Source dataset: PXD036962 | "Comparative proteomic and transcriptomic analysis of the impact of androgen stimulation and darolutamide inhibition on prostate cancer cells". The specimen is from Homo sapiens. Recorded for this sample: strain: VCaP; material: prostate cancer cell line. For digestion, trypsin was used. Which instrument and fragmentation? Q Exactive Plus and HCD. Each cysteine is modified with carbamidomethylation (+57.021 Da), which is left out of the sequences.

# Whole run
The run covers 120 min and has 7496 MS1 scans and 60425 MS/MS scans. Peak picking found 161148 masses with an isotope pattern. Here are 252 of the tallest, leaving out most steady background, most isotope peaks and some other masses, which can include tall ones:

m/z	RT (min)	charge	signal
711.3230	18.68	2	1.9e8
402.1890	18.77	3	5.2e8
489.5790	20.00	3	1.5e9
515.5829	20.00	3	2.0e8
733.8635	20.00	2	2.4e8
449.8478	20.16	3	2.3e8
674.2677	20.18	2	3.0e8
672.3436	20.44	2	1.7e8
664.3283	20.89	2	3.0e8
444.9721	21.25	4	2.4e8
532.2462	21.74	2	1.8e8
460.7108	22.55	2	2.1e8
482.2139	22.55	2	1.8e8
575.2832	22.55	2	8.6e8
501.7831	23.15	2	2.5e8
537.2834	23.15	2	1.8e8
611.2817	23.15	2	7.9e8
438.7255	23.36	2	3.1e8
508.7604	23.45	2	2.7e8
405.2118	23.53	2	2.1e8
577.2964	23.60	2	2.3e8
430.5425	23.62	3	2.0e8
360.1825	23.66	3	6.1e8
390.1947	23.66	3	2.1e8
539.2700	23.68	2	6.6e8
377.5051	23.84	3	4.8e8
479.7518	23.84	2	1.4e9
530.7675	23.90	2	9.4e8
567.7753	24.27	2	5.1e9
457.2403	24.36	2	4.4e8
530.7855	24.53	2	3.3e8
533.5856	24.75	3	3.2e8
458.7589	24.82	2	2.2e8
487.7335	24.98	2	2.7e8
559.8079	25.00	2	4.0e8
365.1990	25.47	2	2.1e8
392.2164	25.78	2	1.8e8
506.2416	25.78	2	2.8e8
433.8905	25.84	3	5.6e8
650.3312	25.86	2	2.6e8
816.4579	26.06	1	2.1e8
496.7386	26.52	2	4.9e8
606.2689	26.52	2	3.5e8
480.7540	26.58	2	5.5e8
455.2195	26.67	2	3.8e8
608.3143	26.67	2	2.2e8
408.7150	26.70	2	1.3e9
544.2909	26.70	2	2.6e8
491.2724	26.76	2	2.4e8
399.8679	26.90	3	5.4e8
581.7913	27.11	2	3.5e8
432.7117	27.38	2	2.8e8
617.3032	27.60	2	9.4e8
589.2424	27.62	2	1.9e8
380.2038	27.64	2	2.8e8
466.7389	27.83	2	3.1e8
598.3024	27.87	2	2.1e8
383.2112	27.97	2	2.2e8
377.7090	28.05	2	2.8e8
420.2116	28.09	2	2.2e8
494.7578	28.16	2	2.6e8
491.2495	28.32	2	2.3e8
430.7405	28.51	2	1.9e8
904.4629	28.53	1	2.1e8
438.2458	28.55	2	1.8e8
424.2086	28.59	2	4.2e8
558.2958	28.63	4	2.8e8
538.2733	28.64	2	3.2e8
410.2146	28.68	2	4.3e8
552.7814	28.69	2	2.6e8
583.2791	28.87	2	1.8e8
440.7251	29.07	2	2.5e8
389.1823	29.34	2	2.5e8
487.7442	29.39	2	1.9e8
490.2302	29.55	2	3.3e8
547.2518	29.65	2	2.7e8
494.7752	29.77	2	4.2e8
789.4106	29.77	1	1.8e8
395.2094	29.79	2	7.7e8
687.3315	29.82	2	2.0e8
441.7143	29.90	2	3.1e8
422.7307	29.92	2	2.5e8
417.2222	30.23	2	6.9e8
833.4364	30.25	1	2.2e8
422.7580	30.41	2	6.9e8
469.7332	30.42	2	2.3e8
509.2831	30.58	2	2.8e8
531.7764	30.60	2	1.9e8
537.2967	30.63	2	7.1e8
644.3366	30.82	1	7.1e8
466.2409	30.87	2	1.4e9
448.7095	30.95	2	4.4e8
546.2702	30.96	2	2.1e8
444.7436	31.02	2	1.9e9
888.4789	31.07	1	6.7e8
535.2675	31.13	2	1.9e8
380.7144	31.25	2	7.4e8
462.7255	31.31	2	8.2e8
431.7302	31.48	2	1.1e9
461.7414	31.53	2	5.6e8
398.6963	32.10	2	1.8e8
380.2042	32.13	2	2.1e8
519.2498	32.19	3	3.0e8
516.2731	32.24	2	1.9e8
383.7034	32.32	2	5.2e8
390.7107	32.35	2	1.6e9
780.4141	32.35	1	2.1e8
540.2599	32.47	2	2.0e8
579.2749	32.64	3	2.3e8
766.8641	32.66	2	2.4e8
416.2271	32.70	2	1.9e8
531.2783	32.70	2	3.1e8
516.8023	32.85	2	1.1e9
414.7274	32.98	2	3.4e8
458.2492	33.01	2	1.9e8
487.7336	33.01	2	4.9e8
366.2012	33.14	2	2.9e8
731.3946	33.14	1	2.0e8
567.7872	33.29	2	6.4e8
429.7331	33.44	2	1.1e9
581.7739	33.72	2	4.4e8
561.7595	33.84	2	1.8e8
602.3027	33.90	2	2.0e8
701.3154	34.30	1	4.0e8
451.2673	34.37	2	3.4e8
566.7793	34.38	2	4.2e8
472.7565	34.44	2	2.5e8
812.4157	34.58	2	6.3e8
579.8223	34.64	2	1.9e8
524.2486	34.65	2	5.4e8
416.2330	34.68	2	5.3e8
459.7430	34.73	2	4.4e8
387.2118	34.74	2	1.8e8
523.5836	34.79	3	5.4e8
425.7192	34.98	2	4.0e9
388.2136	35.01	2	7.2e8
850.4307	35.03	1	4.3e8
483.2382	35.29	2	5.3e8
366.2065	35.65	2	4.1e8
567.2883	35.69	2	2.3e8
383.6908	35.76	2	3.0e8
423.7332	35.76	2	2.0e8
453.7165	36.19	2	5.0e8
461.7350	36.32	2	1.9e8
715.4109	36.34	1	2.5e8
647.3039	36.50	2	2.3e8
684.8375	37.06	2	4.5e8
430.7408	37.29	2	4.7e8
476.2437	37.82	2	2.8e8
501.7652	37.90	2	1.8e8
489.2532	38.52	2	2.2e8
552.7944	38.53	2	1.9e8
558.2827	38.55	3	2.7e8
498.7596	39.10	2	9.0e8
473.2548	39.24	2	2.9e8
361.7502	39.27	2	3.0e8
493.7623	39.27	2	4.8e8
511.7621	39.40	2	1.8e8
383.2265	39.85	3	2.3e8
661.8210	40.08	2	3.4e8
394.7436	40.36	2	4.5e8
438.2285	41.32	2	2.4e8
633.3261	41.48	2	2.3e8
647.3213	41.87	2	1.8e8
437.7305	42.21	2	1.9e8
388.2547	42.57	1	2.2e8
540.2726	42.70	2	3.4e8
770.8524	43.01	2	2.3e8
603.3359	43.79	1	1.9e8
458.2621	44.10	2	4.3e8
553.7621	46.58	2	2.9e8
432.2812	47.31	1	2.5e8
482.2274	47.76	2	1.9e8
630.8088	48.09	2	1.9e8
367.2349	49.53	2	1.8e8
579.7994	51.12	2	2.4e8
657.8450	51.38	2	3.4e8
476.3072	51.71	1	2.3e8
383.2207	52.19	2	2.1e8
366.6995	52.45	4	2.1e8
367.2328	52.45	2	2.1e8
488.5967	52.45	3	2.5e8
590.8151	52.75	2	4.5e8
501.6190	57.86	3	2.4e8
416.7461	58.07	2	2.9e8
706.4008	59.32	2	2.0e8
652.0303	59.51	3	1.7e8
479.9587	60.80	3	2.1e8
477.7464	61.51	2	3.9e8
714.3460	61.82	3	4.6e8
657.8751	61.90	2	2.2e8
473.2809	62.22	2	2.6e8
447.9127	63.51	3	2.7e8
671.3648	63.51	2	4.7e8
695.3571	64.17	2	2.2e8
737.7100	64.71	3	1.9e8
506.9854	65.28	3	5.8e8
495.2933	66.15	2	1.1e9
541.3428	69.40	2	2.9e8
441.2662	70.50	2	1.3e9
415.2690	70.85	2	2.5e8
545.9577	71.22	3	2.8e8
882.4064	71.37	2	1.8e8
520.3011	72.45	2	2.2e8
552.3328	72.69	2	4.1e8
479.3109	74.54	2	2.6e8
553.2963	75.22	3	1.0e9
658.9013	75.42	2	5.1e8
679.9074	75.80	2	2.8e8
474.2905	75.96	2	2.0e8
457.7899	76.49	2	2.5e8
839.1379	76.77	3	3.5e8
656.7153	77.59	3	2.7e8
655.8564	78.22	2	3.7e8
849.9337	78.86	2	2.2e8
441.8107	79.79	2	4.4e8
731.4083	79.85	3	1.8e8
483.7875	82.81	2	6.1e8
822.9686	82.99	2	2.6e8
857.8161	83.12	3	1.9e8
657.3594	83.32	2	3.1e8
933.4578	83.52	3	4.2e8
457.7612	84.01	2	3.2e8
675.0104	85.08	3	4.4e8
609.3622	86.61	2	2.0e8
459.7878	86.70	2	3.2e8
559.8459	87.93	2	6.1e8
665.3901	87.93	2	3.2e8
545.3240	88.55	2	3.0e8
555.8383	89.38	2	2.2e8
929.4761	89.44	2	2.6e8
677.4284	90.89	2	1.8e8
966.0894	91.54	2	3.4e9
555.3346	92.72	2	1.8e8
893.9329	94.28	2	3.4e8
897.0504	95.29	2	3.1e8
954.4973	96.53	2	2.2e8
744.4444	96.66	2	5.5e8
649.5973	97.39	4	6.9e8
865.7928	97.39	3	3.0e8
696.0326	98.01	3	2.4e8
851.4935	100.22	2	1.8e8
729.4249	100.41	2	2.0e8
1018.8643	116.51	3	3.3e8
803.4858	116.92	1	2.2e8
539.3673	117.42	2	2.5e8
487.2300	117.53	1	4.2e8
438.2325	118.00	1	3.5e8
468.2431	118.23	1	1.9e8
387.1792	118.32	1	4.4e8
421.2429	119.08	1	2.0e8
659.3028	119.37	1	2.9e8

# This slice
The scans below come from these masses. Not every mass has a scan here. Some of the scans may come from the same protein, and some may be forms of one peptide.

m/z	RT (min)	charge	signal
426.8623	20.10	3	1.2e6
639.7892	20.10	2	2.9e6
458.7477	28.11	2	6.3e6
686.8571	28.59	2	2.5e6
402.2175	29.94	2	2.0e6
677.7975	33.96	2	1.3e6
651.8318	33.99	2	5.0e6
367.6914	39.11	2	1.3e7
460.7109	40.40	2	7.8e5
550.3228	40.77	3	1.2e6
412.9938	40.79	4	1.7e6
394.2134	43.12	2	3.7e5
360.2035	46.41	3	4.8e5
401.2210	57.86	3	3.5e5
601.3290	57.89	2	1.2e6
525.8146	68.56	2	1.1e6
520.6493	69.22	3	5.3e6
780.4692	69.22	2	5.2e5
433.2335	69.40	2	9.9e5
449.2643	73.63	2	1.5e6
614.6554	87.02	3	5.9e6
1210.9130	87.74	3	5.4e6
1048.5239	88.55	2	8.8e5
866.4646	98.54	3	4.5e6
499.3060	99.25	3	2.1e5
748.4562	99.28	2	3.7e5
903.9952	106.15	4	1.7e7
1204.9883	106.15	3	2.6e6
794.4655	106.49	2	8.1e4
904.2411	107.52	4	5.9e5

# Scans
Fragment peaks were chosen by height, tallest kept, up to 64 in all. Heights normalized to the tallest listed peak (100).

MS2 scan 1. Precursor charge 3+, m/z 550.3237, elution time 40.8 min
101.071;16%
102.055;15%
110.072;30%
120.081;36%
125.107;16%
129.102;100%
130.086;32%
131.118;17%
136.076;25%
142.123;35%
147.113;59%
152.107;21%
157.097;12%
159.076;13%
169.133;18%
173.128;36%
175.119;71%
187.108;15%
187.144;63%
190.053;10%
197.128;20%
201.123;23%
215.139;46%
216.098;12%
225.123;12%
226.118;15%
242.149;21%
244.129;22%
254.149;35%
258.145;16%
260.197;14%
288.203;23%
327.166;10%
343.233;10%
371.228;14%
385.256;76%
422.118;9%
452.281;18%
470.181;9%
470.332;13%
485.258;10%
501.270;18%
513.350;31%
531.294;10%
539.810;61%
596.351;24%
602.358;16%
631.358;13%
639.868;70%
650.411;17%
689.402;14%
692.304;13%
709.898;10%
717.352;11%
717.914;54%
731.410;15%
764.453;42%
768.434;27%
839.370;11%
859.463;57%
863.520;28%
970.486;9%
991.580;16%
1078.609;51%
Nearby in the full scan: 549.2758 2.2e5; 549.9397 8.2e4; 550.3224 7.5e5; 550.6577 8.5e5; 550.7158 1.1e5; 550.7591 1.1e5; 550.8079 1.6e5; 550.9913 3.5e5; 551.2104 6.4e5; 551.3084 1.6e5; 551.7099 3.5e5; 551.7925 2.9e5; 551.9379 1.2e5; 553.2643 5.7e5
Fragment matches: immonium Q 101.071, immonium H 110.072, int GV-CO 129.102, int GV 157.097, int TG 159.076, int SI-CO 173.128, y1 175.119, int VS 187.108, a2 187.144, b2-H2O 197.128, int SI 201.123, b2 215.139, int SQ 216.098, int GVS-H2O 226.118, int GVS 244.129, b3-H2O 254.149, int TGV 258.145, y2 288.203, a4 343.233, b4 371.228, y3 385.256, y4 513.350, y9-NH3^2 531.294, y9^2 539.810, y10^2 596.351, y11-NH3^2 631.358, y11^2 639.868, y5 650.411, y12^2 689.402, y13^2 717.914, y6 764.453, y14^2 768.434, y7 863.520, y8 991.580, y9 1078.609
Best match: LTGVSISQVNHKPLR
Confidence: confident, 99%
Competing matches: none in contention
Protein: Flotillin-1 (FLOT1, O75955)

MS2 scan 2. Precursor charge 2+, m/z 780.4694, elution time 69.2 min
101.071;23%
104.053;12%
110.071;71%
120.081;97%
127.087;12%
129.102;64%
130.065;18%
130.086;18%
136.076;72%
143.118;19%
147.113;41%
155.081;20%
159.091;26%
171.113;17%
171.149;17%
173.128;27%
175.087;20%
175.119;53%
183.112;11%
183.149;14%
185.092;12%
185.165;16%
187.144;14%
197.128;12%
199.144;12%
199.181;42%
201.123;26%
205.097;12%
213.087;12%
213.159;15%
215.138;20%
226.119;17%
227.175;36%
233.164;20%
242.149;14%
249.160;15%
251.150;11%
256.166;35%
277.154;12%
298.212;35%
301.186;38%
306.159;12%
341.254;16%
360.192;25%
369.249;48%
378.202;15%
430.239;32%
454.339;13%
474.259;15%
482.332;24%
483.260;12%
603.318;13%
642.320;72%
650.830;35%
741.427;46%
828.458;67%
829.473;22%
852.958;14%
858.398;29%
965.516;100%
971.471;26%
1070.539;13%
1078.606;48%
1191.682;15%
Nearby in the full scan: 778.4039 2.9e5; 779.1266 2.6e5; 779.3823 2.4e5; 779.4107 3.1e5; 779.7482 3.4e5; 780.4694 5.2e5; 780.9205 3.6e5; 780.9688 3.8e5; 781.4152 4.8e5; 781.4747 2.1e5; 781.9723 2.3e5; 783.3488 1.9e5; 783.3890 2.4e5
Fragment matches: immonium Q 101.071, immonium H 110.071, y1 175.119, a2 199.181, b2 227.175, int LAA 256.166, b3 298.212, a4 341.254, b4 369.249, a5 454.339, y8-H2O^2 474.259, b5 482.332, y8^2 483.260, y6 741.427, y7 828.458, y8 965.516, y9 1078.606, y10 1191.682
Best match: LLAALLHSPQLVER
Confidence: confident, 99%
Competing matches: none in contention
Protein: Protein NCBP2AS2 (NCBP2AS2, Q69YL0)
Probably mixed in: LYTLVLTDPDAPSR (2+, m/z 780.92): b2 277.154, b3 378.202, y4 430.239, y6 642.320, y8 858.398

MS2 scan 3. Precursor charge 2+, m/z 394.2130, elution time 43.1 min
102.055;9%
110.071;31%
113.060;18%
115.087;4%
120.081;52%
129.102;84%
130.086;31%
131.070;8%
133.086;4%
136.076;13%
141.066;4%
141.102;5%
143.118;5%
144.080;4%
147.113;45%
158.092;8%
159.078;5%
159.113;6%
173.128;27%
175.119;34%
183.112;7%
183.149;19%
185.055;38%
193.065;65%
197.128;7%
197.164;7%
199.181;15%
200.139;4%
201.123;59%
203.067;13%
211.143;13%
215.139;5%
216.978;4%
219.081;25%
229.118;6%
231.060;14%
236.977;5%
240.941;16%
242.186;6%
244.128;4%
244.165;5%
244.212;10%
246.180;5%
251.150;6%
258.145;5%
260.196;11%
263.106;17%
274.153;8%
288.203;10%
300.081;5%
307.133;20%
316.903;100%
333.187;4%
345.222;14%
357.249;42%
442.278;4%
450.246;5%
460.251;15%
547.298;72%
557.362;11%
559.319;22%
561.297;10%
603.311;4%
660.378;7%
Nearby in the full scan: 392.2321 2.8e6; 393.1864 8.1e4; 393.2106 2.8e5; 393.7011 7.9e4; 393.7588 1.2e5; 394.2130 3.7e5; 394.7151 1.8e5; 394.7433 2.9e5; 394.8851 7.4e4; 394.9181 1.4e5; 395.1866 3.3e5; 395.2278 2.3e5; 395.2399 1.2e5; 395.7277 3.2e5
Fragment matches: y1-H2O 129.102, y1-NH3 130.086, y1 147.113, a2 203.067, b2 231.060, y2-H2O 242.186, y2 260.196, b3-H2O 300.081, y3 357.249, y5 557.362
Best match: DDSLPIK
Confidence: confident, 98%
Competing matches: none in contention
Protein: CD2-associated protein (CD2AP, Q9Y5K6)

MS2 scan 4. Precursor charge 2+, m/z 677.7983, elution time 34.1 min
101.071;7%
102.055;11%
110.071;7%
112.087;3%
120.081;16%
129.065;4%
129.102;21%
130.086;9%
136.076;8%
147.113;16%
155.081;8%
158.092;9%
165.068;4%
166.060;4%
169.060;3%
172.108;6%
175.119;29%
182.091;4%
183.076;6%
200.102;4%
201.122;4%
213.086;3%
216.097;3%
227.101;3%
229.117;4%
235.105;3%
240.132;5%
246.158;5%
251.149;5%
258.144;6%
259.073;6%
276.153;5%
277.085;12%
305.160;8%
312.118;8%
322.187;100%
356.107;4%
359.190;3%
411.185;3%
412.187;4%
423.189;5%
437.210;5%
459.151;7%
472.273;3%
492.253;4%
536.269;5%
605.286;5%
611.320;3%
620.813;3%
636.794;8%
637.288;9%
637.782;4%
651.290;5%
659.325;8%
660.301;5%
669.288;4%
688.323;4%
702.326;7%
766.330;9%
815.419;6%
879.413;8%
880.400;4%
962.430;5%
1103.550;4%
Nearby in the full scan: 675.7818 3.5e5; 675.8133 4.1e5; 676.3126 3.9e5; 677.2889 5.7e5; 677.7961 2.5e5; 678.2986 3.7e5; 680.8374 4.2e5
Fragment matches: a1 101.071, immonium E 102.055, y1-H2O 129.102, y1-NH3 130.086, y1 147.113, a2 172.108, b2-H2O 182.091, b2-NH3 183.076, b2 200.102, y2-H2O 258.144, y2 276.153, b3-NH3 312.118, y3-CH4SO 359.190, y3 423.189, b4-NH3 459.151, y4-CH4SO 472.273, y4 536.269, y5 651.290, p-NH3^2 669.288, y6-CH4SO 702.326, y6 766.330, y7 879.413
Best match: QAEM[+15.9949]LDDLM[+15.9949]EK
Confidence: confident, 99%
Competing matches: none in contention
Protein: Adenylate kinase 2, mitochondrial (AK2, P54819)

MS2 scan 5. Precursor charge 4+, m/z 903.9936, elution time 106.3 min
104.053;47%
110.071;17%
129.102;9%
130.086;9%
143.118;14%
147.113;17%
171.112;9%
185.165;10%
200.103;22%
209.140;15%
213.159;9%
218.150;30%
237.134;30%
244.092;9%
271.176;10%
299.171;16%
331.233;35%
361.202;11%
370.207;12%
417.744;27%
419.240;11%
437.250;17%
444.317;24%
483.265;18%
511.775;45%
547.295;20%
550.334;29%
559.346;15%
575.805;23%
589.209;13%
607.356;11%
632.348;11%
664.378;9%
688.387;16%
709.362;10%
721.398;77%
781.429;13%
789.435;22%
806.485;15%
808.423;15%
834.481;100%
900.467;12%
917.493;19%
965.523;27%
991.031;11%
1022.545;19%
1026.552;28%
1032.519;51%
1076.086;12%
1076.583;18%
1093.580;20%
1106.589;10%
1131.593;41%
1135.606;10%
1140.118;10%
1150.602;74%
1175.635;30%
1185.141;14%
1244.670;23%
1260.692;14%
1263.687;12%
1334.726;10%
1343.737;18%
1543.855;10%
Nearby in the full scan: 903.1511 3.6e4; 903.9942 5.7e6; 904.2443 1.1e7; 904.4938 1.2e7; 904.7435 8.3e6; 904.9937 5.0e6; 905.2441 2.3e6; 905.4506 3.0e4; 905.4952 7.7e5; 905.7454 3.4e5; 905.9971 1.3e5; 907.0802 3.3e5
Fragment matches: immonium M 104.053, immonium H 110.071, y1-H2O 129.102, y1-NH3 130.086, int IG-CO 143.118, y1 147.113, int IG 171.112, int VI-CO 185.165, int AQ 200.103, a2 209.140, int VI 213.159, y2 218.150, b2 237.134, int DQ 244.092, int AQV 299.171, y3 331.233, b8^2 361.202, int GIAQ 370.207, b9^2 417.744, b4-H2O 419.240, b4 437.250, y4 444.317, b10^2 483.265, b11^2 511.775, b12^2 547.295, b5 550.334, y5 559.346, b13^2 575.805, b6 607.356, b14^2 632.348, b7 664.378, y6 688.387, b8 721.398, b17^2 781.429, y7 789.435, a9 806.485, b9 834.481, y8-NH3 900.467, y8 917.493, b10 965.523, y19^2 991.031, b11 1022.545, y20^2 1026.552, y9 1032.519, y21^2 1076.086, y21^2 M+1 1076.583, b12 1093.580, y10 1131.593, b25^2 1135.606, y22^2 1140.118, b13 1150.602, y23^2 1175.635, b26^2 1185.141, y11 1244.670, y25^2 1260.692, b14 1263.687, b15 1334.726, y12 1343.737, y14 1543.855
Best match: HVTVIGGGLMGAGIAQVAAATGHTVVLVDQTEDILAK
Confidence: confident, 99%
Competing matches: none in contention
Protein: Hydroxyacyl-coenzyme A dehydrogenase, mitochondrial (HADH, Q16836)

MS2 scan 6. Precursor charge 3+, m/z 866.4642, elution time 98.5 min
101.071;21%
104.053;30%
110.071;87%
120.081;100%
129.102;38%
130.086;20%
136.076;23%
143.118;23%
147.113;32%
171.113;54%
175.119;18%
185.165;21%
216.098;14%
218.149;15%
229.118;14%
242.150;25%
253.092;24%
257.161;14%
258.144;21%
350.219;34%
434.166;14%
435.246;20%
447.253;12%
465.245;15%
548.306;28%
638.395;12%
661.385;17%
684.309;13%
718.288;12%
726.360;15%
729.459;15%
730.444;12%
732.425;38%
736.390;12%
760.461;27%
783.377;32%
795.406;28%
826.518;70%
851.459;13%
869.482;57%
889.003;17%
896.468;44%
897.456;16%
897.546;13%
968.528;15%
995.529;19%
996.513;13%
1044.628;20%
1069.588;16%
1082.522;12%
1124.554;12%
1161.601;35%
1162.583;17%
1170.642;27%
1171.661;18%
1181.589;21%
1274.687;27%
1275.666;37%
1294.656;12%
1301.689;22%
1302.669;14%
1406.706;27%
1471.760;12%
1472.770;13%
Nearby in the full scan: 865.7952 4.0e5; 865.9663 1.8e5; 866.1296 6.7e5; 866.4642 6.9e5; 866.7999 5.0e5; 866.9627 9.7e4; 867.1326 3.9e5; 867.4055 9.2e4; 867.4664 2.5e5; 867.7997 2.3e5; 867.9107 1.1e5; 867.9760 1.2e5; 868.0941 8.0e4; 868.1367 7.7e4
Fragment matches: immonium M 104.053, immonium H 110.071, immonium F 120.081, y1 175.119, int GLA 242.150, y7 729.459, y8 826.518, y9 897.546, y10 1044.628, b12 1275.666, b13 1406.706
Best match: TLLVIAHPDDEAMFFAPTVLGLAR
Confidence: fairly confident, 90%
Competing matches: none in contention
Protein: N-acetylglucosaminyl-phosphatidylinositol de-N-acetylase (PIGL, Q9Y2B2)
Probably mixed in: VIHDNFGIVEGLMTTVHAITATQK (3+, m/z 865.79): y1 147.113, b3 350.219, b4 465.245, y5 548.306, b6 726.360, y7 732.425, b7 783.377, y8 869.482, b8 896.468, b9 995.529, y12 1301.689

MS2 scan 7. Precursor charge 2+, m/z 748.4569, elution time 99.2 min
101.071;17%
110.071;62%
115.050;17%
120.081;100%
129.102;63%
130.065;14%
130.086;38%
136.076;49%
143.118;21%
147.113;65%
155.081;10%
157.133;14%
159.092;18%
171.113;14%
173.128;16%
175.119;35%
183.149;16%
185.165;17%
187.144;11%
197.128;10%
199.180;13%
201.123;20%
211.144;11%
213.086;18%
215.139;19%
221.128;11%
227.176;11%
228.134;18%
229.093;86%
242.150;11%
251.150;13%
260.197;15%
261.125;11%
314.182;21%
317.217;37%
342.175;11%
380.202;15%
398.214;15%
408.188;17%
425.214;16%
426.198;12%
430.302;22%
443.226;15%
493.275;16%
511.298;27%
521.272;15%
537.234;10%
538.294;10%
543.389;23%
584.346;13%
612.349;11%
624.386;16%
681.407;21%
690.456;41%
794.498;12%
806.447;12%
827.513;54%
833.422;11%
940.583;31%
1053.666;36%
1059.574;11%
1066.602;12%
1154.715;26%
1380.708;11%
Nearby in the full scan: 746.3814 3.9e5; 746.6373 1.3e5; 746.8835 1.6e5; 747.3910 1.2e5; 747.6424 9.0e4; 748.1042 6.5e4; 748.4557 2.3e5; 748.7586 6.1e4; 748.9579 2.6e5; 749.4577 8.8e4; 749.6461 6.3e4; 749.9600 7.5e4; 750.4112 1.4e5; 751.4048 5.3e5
Fragment matches: immonium H 110.071, b2 115.050, immonium F 120.081, y1-H2O 129.102, y1-NH3 130.086, int LG-CO 143.118, y1 147.113, int LG 171.113, int LT-CO 187.144, int LT-H2O 197.128, int LL-CO 199.180, int LT 215.139, int LL 227.176, int NL 228.134, b3 229.093, int LH 251.150, y2 260.197, a4 314.182, y3 317.217, b4 342.175, b5-H2O 425.214, b5-NH3 426.198, y4 430.302, b5 443.226, int LLHF 511.298, b6-H2O 538.294, y5 543.389, y6 690.456, b8 806.447, y7 827.513, y8 940.583, y9 1053.666, b10 1066.602, y10 1154.715
Best match: GGNLTLLHFLLGLK
Confidence: confident, 99%
Competing matches: none in contention
Protein: Nucleolar pre-ribosomal-associated protein 1 (URB1, O60287)

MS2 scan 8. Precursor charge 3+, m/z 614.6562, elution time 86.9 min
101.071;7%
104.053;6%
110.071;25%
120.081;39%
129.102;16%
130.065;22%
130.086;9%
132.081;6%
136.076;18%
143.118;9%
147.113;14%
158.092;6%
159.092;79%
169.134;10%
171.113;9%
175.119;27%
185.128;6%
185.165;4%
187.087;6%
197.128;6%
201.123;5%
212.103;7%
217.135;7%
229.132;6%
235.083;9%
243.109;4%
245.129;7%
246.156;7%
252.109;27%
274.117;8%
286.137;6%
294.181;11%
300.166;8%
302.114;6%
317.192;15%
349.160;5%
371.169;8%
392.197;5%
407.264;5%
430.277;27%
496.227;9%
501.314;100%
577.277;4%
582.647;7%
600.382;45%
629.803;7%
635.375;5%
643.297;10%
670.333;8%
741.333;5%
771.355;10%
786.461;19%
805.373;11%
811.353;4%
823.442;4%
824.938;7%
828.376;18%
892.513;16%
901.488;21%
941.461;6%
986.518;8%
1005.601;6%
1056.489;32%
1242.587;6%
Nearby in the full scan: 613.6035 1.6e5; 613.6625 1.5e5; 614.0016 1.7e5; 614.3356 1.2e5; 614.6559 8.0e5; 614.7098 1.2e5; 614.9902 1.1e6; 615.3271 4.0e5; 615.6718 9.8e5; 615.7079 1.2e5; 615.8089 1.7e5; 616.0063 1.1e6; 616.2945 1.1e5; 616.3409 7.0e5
Fragment matches: immonium Q 101.071, immonium H 110.071, immonium F 120.081, int GL-CO 143.118, y1-NH3 158.092, immonium W 159.092, int GL 171.113, y1 175.119, int AL 185.128, int PF-CO 217.135, y2-NH3 229.132, b2-NH3 235.083, int PF 245.129, y2 246.156, b2 252.109, int DW-CO 274.117, int GLD 286.137, y3-NH3 300.166, int DW 302.114, y3 317.192, b3 349.160, int PFF 392.197, y4 430.277, b4 496.227, y5 501.314, int PFFQG 577.277, y6 600.382, b5 643.297, b6 771.355, y7 786.461, b7-NH3 811.353, b7 828.376, y8 901.488, b8 941.461, b9 1056.489
Best match: NHPFFQGLDWVALAAR
Confidence: confident, 99%
Competing matches: none in contention
Protein: Ribosomal protein S6 kinase alpha-4 (RPS6KA4, O75676)

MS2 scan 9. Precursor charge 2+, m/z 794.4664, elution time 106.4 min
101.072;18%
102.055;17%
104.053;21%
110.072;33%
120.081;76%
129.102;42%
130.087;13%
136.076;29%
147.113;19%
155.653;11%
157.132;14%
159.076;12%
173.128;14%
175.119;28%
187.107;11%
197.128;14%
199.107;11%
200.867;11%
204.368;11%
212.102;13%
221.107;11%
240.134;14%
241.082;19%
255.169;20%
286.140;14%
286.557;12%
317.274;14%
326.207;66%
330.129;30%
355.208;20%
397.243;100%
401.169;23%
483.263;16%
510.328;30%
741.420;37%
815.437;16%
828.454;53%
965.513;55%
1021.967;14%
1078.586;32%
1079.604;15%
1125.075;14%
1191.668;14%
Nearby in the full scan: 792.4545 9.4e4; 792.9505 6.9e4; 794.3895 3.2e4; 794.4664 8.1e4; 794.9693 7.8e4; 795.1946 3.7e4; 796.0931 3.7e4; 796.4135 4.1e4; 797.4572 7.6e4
Against scan 2, the neutral mass is about 27.99 Da heavier. The peaks in common include scan 2's y1, y6, y7, y8, y8^2, y9 and y10. Moved by the same mass: scan 2's b2 to 255.169, b3 to 326.207, b4 to 397.243, b5 to 510.328.
Fragment matches: immonium Q 101.072, immonium E 102.055, immonium H 110.072, y1 175.119, b2 255.169, b3 326.207, b4 397.243, y8^2 483.263, b5 510.328, y6 741.420, y7 828.454, y8 965.513, y9 1078.586, y10 1191.668
Best match: [+27.9949]-LLAALLHSPQLVER
Confidence: fairly confident, 90%
Competing matches: none in contention
Protein: Protein NCBP2AS2 (NCBP2AS2, Q69YL0)

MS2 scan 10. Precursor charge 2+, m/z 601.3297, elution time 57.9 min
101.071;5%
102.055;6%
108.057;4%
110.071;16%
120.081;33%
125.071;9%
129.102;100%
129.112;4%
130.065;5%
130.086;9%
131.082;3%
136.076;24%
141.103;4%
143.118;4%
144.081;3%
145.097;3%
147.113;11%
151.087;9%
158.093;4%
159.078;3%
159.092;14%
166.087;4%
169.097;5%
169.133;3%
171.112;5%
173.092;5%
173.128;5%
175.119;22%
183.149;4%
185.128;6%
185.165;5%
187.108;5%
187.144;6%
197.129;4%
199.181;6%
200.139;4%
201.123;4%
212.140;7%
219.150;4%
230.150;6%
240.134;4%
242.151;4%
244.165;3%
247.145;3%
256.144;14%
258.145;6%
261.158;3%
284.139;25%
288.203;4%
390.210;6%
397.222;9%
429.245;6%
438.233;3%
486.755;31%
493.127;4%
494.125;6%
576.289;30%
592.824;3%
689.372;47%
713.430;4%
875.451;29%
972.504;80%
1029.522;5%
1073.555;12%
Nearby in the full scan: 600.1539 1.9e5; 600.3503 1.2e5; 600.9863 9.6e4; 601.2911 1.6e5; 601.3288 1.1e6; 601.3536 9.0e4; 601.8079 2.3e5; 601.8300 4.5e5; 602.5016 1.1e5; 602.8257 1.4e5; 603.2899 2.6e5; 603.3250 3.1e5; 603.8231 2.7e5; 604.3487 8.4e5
Fragment matches: immonium R 129.112, y1-NH3 158.093, immonium W 159.092, y1 175.119, b2-H2O 212.140, b2 230.150, int PW-CO 256.144, int PW 284.139, y3 390.210, int PWL 397.222, y6^2 438.233, y7^2 486.755, y4 576.289, y5 689.372, y6 875.451, y7 972.504, y8 1073.555
Best match: KTPWLWNTR
Confidence: confident, 99%
Competing matches: none in contention
Protein: Ceramide synthase 6 (CERS6, Q6ZMG9)

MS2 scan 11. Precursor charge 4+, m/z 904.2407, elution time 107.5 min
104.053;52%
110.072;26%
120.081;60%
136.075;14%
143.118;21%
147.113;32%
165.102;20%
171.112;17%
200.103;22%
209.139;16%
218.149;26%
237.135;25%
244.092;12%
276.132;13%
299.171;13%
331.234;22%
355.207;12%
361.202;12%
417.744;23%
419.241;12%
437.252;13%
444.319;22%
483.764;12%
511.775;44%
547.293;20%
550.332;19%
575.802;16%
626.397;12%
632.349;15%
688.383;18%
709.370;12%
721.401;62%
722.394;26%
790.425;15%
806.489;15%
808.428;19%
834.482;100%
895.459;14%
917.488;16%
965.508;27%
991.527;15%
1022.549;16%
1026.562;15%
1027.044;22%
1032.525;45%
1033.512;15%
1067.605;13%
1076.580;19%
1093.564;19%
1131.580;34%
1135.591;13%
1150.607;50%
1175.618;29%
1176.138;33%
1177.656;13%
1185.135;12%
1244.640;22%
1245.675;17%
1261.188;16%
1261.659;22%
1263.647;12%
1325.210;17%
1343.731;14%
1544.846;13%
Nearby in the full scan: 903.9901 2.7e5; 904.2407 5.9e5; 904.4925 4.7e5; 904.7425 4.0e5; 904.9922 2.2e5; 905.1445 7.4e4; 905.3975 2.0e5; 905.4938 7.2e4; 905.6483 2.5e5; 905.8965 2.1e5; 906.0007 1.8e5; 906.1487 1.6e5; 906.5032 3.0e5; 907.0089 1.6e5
Fragment matches: nothing assigned
Best match: none found

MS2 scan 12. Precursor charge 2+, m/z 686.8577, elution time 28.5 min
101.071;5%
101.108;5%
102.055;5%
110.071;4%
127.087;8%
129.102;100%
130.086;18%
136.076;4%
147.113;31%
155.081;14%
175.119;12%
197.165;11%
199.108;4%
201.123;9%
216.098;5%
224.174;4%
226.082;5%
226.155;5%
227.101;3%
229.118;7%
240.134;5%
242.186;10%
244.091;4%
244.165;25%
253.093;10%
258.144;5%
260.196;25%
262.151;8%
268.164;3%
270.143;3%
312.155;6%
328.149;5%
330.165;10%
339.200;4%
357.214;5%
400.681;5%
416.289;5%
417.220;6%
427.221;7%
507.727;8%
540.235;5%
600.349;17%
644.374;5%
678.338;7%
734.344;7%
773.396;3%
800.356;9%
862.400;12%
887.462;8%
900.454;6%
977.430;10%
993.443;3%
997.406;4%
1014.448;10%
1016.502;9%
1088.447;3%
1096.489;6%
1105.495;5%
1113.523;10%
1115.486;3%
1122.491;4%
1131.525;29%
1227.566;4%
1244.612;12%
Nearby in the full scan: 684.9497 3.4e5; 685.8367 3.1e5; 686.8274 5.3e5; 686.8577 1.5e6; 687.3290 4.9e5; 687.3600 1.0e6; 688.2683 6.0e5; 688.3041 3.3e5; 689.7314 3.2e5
Fragment matches: a1 101.108, immonium E 102.055, y1-H2O 129.102, y1-NH3 130.086, y1 147.113, b2-H2O 224.174, b2 242.186, y2 260.196, b3-H2O 339.200, b3 357.214, y4 416.289, b9^2 507.727, y6 644.374, p-NH3^2 678.338, y8 887.462, b9 1014.448, y9 1016.502, b10-NH3 1096.489, b10 1113.523, y10 1131.525, y11 1244.612
Best match: KIDENENNGVLK
Confidence: confident, 99%
Competing matches: none in contention
Protein: DDB1- and CUL4-associated factor 8 (DCAF8, Q5TAQ9)
Probably mixed in: GPLQDGATTDANGR (2+, m/z 686.83): b2 155.081, y1 175.119, b3 268.164, y4 417.220, y7 734.344, y9 862.400, y10 977.430, y11 1105.495

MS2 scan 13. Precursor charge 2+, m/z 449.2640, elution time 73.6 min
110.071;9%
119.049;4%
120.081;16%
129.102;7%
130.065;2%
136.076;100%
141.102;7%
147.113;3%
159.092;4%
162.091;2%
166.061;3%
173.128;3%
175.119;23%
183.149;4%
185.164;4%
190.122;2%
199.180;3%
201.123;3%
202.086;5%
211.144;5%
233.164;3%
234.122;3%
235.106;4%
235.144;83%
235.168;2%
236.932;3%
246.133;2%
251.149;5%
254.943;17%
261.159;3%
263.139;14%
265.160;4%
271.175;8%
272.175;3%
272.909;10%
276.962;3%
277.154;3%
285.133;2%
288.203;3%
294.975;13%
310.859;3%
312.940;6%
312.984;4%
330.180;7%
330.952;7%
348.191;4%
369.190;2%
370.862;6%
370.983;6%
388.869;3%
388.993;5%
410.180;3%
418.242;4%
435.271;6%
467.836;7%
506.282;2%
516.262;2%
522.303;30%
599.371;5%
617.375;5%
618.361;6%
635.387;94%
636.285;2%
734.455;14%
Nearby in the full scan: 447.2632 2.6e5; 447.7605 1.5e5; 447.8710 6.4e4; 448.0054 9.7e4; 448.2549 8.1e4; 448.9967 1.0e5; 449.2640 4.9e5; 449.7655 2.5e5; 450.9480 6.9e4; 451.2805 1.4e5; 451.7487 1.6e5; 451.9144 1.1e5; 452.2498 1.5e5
Fragment matches: immonium F 120.081, immonium Y 136.076, int LS-CO 173.128, y1 175.119, int LS 201.123, int FL-CO 233.164, int SF 235.106, a2 235.144, int FL 261.159, b2 263.139, y2-NH3 271.175, y2 288.203, int LSF-H2O 330.180, int LSF 348.191, y3-NH3 418.242, y3 435.271, y4 522.303, y5-H2O 617.375, y5-NH3 618.361, y5 635.387, y6 734.455
Best match: YVLSFLR
Confidence: confident, 99%
Competing matches: none in contention
Protein: BTB/POZ domain-containing protein KCTD15 (KCTD15, Q96SI1)

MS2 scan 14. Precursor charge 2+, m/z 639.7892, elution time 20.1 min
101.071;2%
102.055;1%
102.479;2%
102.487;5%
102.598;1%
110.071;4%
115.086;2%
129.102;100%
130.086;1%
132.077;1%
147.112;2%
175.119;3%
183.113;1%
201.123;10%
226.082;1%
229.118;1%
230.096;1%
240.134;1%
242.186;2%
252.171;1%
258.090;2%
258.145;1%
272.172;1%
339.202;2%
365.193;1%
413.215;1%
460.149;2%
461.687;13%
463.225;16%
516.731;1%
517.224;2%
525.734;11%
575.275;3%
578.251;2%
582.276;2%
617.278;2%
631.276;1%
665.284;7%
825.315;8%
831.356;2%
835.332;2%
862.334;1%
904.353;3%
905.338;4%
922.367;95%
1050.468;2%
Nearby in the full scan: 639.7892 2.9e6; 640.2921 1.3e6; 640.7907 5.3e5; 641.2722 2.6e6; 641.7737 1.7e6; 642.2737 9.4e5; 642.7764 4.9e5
Fragment matches: y1 175.119, a2 201.123, b2 229.118, int PC-CO 230.096, int LK 242.186, int PC 258.090, b3-H2O 339.202, int PCSD 460.149, y9^2 461.687, y5 463.225, y10-H2O^2 516.731, y10-NH3^2 517.224, y10^2 525.734, y6 578.251, y11^2 582.276, p-NH3^2 631.276, y7 665.284, y8 825.315, y9-H2O 904.353, y9-NH3 905.338, y9 922.367, y10 1050.468
Best match: DLKPCSDGSGSR
Confidence: confident, 99%
Competing matches: none in contention
Protein: Synaptotagmin-7 (SYT7, O43581)

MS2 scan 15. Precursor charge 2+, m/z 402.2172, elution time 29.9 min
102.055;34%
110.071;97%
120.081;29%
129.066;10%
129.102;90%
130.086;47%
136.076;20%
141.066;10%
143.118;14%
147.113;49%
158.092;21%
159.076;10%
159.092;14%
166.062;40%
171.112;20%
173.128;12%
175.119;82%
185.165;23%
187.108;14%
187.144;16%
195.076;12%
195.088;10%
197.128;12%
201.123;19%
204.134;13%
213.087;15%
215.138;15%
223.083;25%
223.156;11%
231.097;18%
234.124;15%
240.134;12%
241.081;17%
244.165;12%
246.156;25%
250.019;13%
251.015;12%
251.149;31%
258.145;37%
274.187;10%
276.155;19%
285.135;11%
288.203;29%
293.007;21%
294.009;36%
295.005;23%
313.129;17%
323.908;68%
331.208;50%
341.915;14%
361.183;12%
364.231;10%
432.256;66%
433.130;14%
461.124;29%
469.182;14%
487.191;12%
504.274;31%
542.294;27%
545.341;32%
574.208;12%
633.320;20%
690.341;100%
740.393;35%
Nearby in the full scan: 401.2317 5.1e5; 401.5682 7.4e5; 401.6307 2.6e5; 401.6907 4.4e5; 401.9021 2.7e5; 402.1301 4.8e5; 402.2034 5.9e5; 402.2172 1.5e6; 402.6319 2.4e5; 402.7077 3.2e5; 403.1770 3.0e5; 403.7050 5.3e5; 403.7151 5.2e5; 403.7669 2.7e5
Fragment matches: a1 102.055, y1-NH3 158.092, y1 175.119, a2 231.097, b2-H2O 241.081, y2 274.187, y3 331.208, y4 432.256, y5 545.341
Best match: EELTGVR
Confidence: confident, 99%
Competing matches: none in contention
Protein: Nucleolar pre-ribosomal-associated protein 1 (URB1, O60287)

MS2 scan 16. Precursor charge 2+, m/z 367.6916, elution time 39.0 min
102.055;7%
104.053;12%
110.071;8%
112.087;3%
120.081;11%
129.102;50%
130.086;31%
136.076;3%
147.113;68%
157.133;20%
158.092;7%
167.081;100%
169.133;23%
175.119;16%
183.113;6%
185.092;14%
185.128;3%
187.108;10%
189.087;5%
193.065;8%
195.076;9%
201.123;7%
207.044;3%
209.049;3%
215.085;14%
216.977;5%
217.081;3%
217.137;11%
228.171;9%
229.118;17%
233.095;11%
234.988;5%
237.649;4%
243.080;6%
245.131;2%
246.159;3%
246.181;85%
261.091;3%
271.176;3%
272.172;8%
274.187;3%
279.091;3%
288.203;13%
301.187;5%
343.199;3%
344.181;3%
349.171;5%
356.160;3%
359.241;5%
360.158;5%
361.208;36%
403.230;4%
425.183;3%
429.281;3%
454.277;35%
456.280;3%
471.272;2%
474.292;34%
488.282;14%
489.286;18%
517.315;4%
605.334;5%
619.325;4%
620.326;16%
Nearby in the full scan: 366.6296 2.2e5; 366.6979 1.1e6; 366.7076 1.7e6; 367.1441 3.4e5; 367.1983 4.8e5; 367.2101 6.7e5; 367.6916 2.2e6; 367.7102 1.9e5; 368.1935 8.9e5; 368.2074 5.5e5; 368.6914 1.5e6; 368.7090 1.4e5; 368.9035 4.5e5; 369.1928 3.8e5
Fragment matches: nothing assigned
Best match: not identified

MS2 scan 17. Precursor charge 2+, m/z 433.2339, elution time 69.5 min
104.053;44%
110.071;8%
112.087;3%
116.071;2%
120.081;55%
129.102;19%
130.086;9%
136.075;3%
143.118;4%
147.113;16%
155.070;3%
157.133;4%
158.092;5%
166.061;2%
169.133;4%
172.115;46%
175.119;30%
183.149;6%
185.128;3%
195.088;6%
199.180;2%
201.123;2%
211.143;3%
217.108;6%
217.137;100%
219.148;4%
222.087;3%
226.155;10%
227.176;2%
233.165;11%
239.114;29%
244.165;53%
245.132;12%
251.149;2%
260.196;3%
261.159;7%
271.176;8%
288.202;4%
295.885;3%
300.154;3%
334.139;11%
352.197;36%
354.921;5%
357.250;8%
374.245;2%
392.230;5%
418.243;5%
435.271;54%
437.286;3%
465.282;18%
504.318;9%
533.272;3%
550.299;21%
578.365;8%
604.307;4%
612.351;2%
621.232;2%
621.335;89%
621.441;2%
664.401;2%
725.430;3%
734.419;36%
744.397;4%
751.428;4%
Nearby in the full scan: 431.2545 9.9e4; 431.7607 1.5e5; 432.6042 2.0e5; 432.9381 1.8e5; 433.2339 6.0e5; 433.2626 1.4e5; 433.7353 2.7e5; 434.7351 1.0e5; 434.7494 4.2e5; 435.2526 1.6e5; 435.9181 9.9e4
Fragment matches: immonium M 104.053, immonium R-NH3 112.087, immonium F 120.081, int LA-CO 157.133, y1-NH3 158.092, y1 175.119, int LA 185.128, a2 217.137, int FL-CO 233.165, b2 245.132, int FL 261.159, y2-NH3 271.176, y2 288.202, int LAD 300.154, int ADF 334.139, y3-NH3 418.243, y3 435.271, y4-NH3 533.272, y4 550.299, y5-NH3 604.307, y5 621.335, y6 734.419
Best match: MLADFLR
Confidence: fairly confident, 90%
Competing matches: MIADFLR, doubtful, 10%
The sequence fits with Ile and with Leu.
Protein: Regulation of nuclear pre-mRNA domain-containing protein 1A (RPRD1A, Q96P16) (or a close relative)

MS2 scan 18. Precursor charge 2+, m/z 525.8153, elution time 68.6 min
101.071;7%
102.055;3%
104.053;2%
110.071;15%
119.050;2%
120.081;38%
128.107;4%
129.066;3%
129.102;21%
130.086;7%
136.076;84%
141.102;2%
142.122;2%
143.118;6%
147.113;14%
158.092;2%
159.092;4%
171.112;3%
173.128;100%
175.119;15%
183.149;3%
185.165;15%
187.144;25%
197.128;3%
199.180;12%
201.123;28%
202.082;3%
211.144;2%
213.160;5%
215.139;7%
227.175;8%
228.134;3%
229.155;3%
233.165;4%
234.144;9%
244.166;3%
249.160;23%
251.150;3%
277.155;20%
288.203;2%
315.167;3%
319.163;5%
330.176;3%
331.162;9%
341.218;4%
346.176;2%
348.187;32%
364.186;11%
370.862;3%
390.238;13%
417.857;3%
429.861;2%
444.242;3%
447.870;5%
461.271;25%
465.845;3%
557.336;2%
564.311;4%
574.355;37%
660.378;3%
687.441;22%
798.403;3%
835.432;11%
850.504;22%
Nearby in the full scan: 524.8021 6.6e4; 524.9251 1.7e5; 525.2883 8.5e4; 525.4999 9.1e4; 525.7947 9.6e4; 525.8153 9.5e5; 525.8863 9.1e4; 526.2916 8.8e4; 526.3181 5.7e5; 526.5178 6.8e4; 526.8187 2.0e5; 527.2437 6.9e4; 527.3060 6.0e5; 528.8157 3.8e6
Fragment matches: y1-H2O 129.102, y1-NH3 130.086, immonium Y 136.076, y1 147.113, a2 173.128, int LL-CO 199.180, b2 201.123, int NS 202.082, int LL 227.175, int IN 228.134, y2 234.144, int LY-CO 249.160, int LY 277.155, int INS 315.167, y3-H2O 330.176, y3-NH3 331.162, int LIN 341.218, b3-H2O 346.176, y3 348.187, b3 364.186, int LYL 390.238, y4-NH3 444.242, y4 461.271, y5 574.355, y6 687.441, y7 850.504
Best match: SLYLLINSK
Confidence: confident, 99%
Competing matches: none in contention
Protein: Ubiquitin-protein ligase E3C (UBE3C, Q15386)

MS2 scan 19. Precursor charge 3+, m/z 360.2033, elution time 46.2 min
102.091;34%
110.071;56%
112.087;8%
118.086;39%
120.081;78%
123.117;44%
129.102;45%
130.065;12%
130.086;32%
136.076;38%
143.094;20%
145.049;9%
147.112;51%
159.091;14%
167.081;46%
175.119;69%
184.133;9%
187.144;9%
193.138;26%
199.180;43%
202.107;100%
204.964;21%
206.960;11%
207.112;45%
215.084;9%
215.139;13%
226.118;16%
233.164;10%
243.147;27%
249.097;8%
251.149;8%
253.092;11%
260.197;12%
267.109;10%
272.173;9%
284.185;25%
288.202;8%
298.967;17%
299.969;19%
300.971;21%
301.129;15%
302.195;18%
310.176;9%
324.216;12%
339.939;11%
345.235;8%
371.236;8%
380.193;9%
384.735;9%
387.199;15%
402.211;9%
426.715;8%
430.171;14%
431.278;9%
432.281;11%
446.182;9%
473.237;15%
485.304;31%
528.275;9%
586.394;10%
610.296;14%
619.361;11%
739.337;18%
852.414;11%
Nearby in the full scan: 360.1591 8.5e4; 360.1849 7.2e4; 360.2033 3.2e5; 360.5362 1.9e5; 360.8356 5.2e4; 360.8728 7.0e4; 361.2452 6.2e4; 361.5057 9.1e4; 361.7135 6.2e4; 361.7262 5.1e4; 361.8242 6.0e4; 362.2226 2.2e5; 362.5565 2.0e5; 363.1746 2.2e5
Fragment matches: immonium H 110.071, y1-H2O 129.102, y1-NH3 130.086, immonium Y 136.076, y1 147.112, a2 199.180, y2 310.176, int LEH 380.193, y6^2 426.715, int EHY 430.171, y3 473.237, y4 610.296, y5 739.337, y6 852.414
Best match: ILLEHYYK
Confidence: confident, 99%
Competing matches: none in contention
Protein: Integrator complex subunit 4 (INTS4, Q96HW7)

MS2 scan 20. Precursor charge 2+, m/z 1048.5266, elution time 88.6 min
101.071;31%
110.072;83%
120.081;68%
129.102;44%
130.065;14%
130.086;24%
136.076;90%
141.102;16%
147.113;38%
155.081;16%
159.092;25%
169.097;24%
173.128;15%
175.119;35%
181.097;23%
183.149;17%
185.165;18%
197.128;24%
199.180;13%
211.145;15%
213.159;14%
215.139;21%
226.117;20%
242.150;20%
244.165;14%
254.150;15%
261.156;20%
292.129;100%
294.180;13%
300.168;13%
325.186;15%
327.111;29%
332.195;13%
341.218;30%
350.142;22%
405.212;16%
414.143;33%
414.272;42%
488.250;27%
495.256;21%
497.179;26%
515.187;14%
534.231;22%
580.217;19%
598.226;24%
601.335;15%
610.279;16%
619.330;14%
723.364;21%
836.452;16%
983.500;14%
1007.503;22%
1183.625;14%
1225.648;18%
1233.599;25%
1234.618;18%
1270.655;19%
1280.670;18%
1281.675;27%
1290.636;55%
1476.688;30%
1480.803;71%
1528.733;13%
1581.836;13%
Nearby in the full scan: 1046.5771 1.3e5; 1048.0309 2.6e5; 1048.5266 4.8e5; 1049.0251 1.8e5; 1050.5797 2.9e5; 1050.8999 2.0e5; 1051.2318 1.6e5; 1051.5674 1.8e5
Fragment matches: immonium H 110.072, immonium F 120.081, y1-H2O 129.102, y1-NH3 130.086, y1 147.113, b2 327.111, b3-CH4SO 350.142, b3 414.143, y4 414.272, b4-H2O 497.179, b4 515.187, b5-H2O 598.226, y8 836.452, y9 983.500, y11 1183.625, y12 1270.655, b13-H2O 1476.688, y14 1480.803, y15 1581.836
Best match: [+42.0106]-M[+15.9949]HSTTPISSLFSFTSPAVK
Confidence: confident, 98%
Competing matches: none in contention
Protein: Mothers against decapentaplegic homolog 9 (SMAD9, O15198)
Probably mixed in: YQLTLWGPEGNILDYANK (2+, m/z 1048.03): y2 261.156, b2 292.129, b3 405.212, y4 495.256, y5 610.279, y6 723.364, y11 1233.599

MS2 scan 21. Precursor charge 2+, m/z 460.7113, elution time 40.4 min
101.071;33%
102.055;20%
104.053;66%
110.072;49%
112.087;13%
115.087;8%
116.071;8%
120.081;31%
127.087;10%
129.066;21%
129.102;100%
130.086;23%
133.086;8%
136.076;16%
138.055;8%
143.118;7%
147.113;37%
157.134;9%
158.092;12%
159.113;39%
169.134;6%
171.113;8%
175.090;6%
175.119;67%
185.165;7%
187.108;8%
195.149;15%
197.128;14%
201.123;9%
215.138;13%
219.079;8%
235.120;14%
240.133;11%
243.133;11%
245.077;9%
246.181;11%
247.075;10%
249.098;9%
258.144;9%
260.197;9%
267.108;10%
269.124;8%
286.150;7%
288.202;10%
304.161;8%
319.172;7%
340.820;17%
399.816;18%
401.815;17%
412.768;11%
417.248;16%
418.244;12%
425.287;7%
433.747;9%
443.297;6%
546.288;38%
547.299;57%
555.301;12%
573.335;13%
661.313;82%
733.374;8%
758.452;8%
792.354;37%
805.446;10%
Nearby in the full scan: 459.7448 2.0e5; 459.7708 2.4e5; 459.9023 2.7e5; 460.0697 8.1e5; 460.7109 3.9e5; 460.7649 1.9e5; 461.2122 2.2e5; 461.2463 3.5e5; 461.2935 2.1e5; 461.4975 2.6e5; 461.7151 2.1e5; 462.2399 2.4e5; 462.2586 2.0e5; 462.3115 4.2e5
Fragment matches: a2 101.071, immonium E 102.055, immonium M 104.053, immonium R-NH3 112.087, b2 129.066, y1-NH3 158.092, y1 175.119, y2-H2O 286.150, y2 304.161, y3 417.248, y4 546.288, y5 661.313, y6 792.354
Best match: GAMDELER
Confidence: confident, 99%
Competing matches: none in contention
Protein: Mothers against decapentaplegic homolog 9 (SMAD9, O15198)

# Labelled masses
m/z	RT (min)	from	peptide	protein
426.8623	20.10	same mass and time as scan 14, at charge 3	DLKPCSDGSGSR	SYT7
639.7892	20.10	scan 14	DLKPCSDGSGSR	SYT7
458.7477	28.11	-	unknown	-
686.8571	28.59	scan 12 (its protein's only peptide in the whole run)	KIDENENNGVLK	DCAF8 (rests on one peptide)
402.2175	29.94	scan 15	EELTGVR	URB1
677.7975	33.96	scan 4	QAEM[+15.9949]LDDLM[+15.9949]EK	AK2
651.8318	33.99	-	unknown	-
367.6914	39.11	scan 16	unknown	-
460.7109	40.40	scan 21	GAMDELER	SMAD9
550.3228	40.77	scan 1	LTGVSISQVNHKPLR	FLOT1
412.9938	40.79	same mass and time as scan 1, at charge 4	LTGVSISQVNHKPLR	FLOT1
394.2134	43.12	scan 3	DDSLPIK	CD2AP
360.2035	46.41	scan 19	ILLEHYYK	INTS4
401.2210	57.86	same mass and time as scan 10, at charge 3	KTPWLWNTR	CERS6
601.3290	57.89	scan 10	KTPWLWNTR	CERS6
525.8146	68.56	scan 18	SLYLLINSK	UBE3C
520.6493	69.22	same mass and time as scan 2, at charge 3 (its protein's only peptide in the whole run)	LLAALLHSPQLVER	NCBP2AS2 (rests on one peptide)
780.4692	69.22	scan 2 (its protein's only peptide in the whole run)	LLAALLHSPQLVER	NCBP2AS2 (rests on one peptide)
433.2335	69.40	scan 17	MLADFLR	RPRD1A (or a close relative)
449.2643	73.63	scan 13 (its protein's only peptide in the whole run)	YVLSFLR	KCTD15 (rests on one peptide)
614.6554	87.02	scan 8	NHPFFQGLDWVALAAR	RPS6KA4
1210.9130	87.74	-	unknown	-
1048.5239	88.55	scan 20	[+42.0106]-M[+15.9949]HSTTPISSLFSFTSPAVK	SMAD9
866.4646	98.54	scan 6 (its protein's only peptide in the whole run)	TLLVIAHPDDEAMFFAPTVLGLAR	PIGL (rests on one peptide)
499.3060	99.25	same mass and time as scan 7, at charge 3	GGNLTLLHFLLGLK	URB1
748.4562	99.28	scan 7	GGNLTLLHFLLGLK	URB1
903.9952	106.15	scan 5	HVTVIGGGLMGAGIAQVAAATGHTVVLVDQTEDILAK	HADH
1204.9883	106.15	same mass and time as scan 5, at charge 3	HVTVIGGGLMGAGIAQVAAATGHTVVLVDQTEDILAK	HADH
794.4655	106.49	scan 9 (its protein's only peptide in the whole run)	[+27.9949]-LLAALLHSPQLVER	NCBP2AS2 (rests on one peptide)
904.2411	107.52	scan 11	unknown	-

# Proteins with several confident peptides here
- Scans 7 and 15: 2 peptides of Nucleolar pre-ribosomal-associated protein 1 (URB1, O60287). These scans cover residues 28-34 and 335-348 of its 2271 residues.
- Scans 20 and 21: 2 peptides of Mothers against decapentaplegic homolog 9 (SMAD9, O15198). These scans cover residues 1-19 and 50-57 of its 467 residues.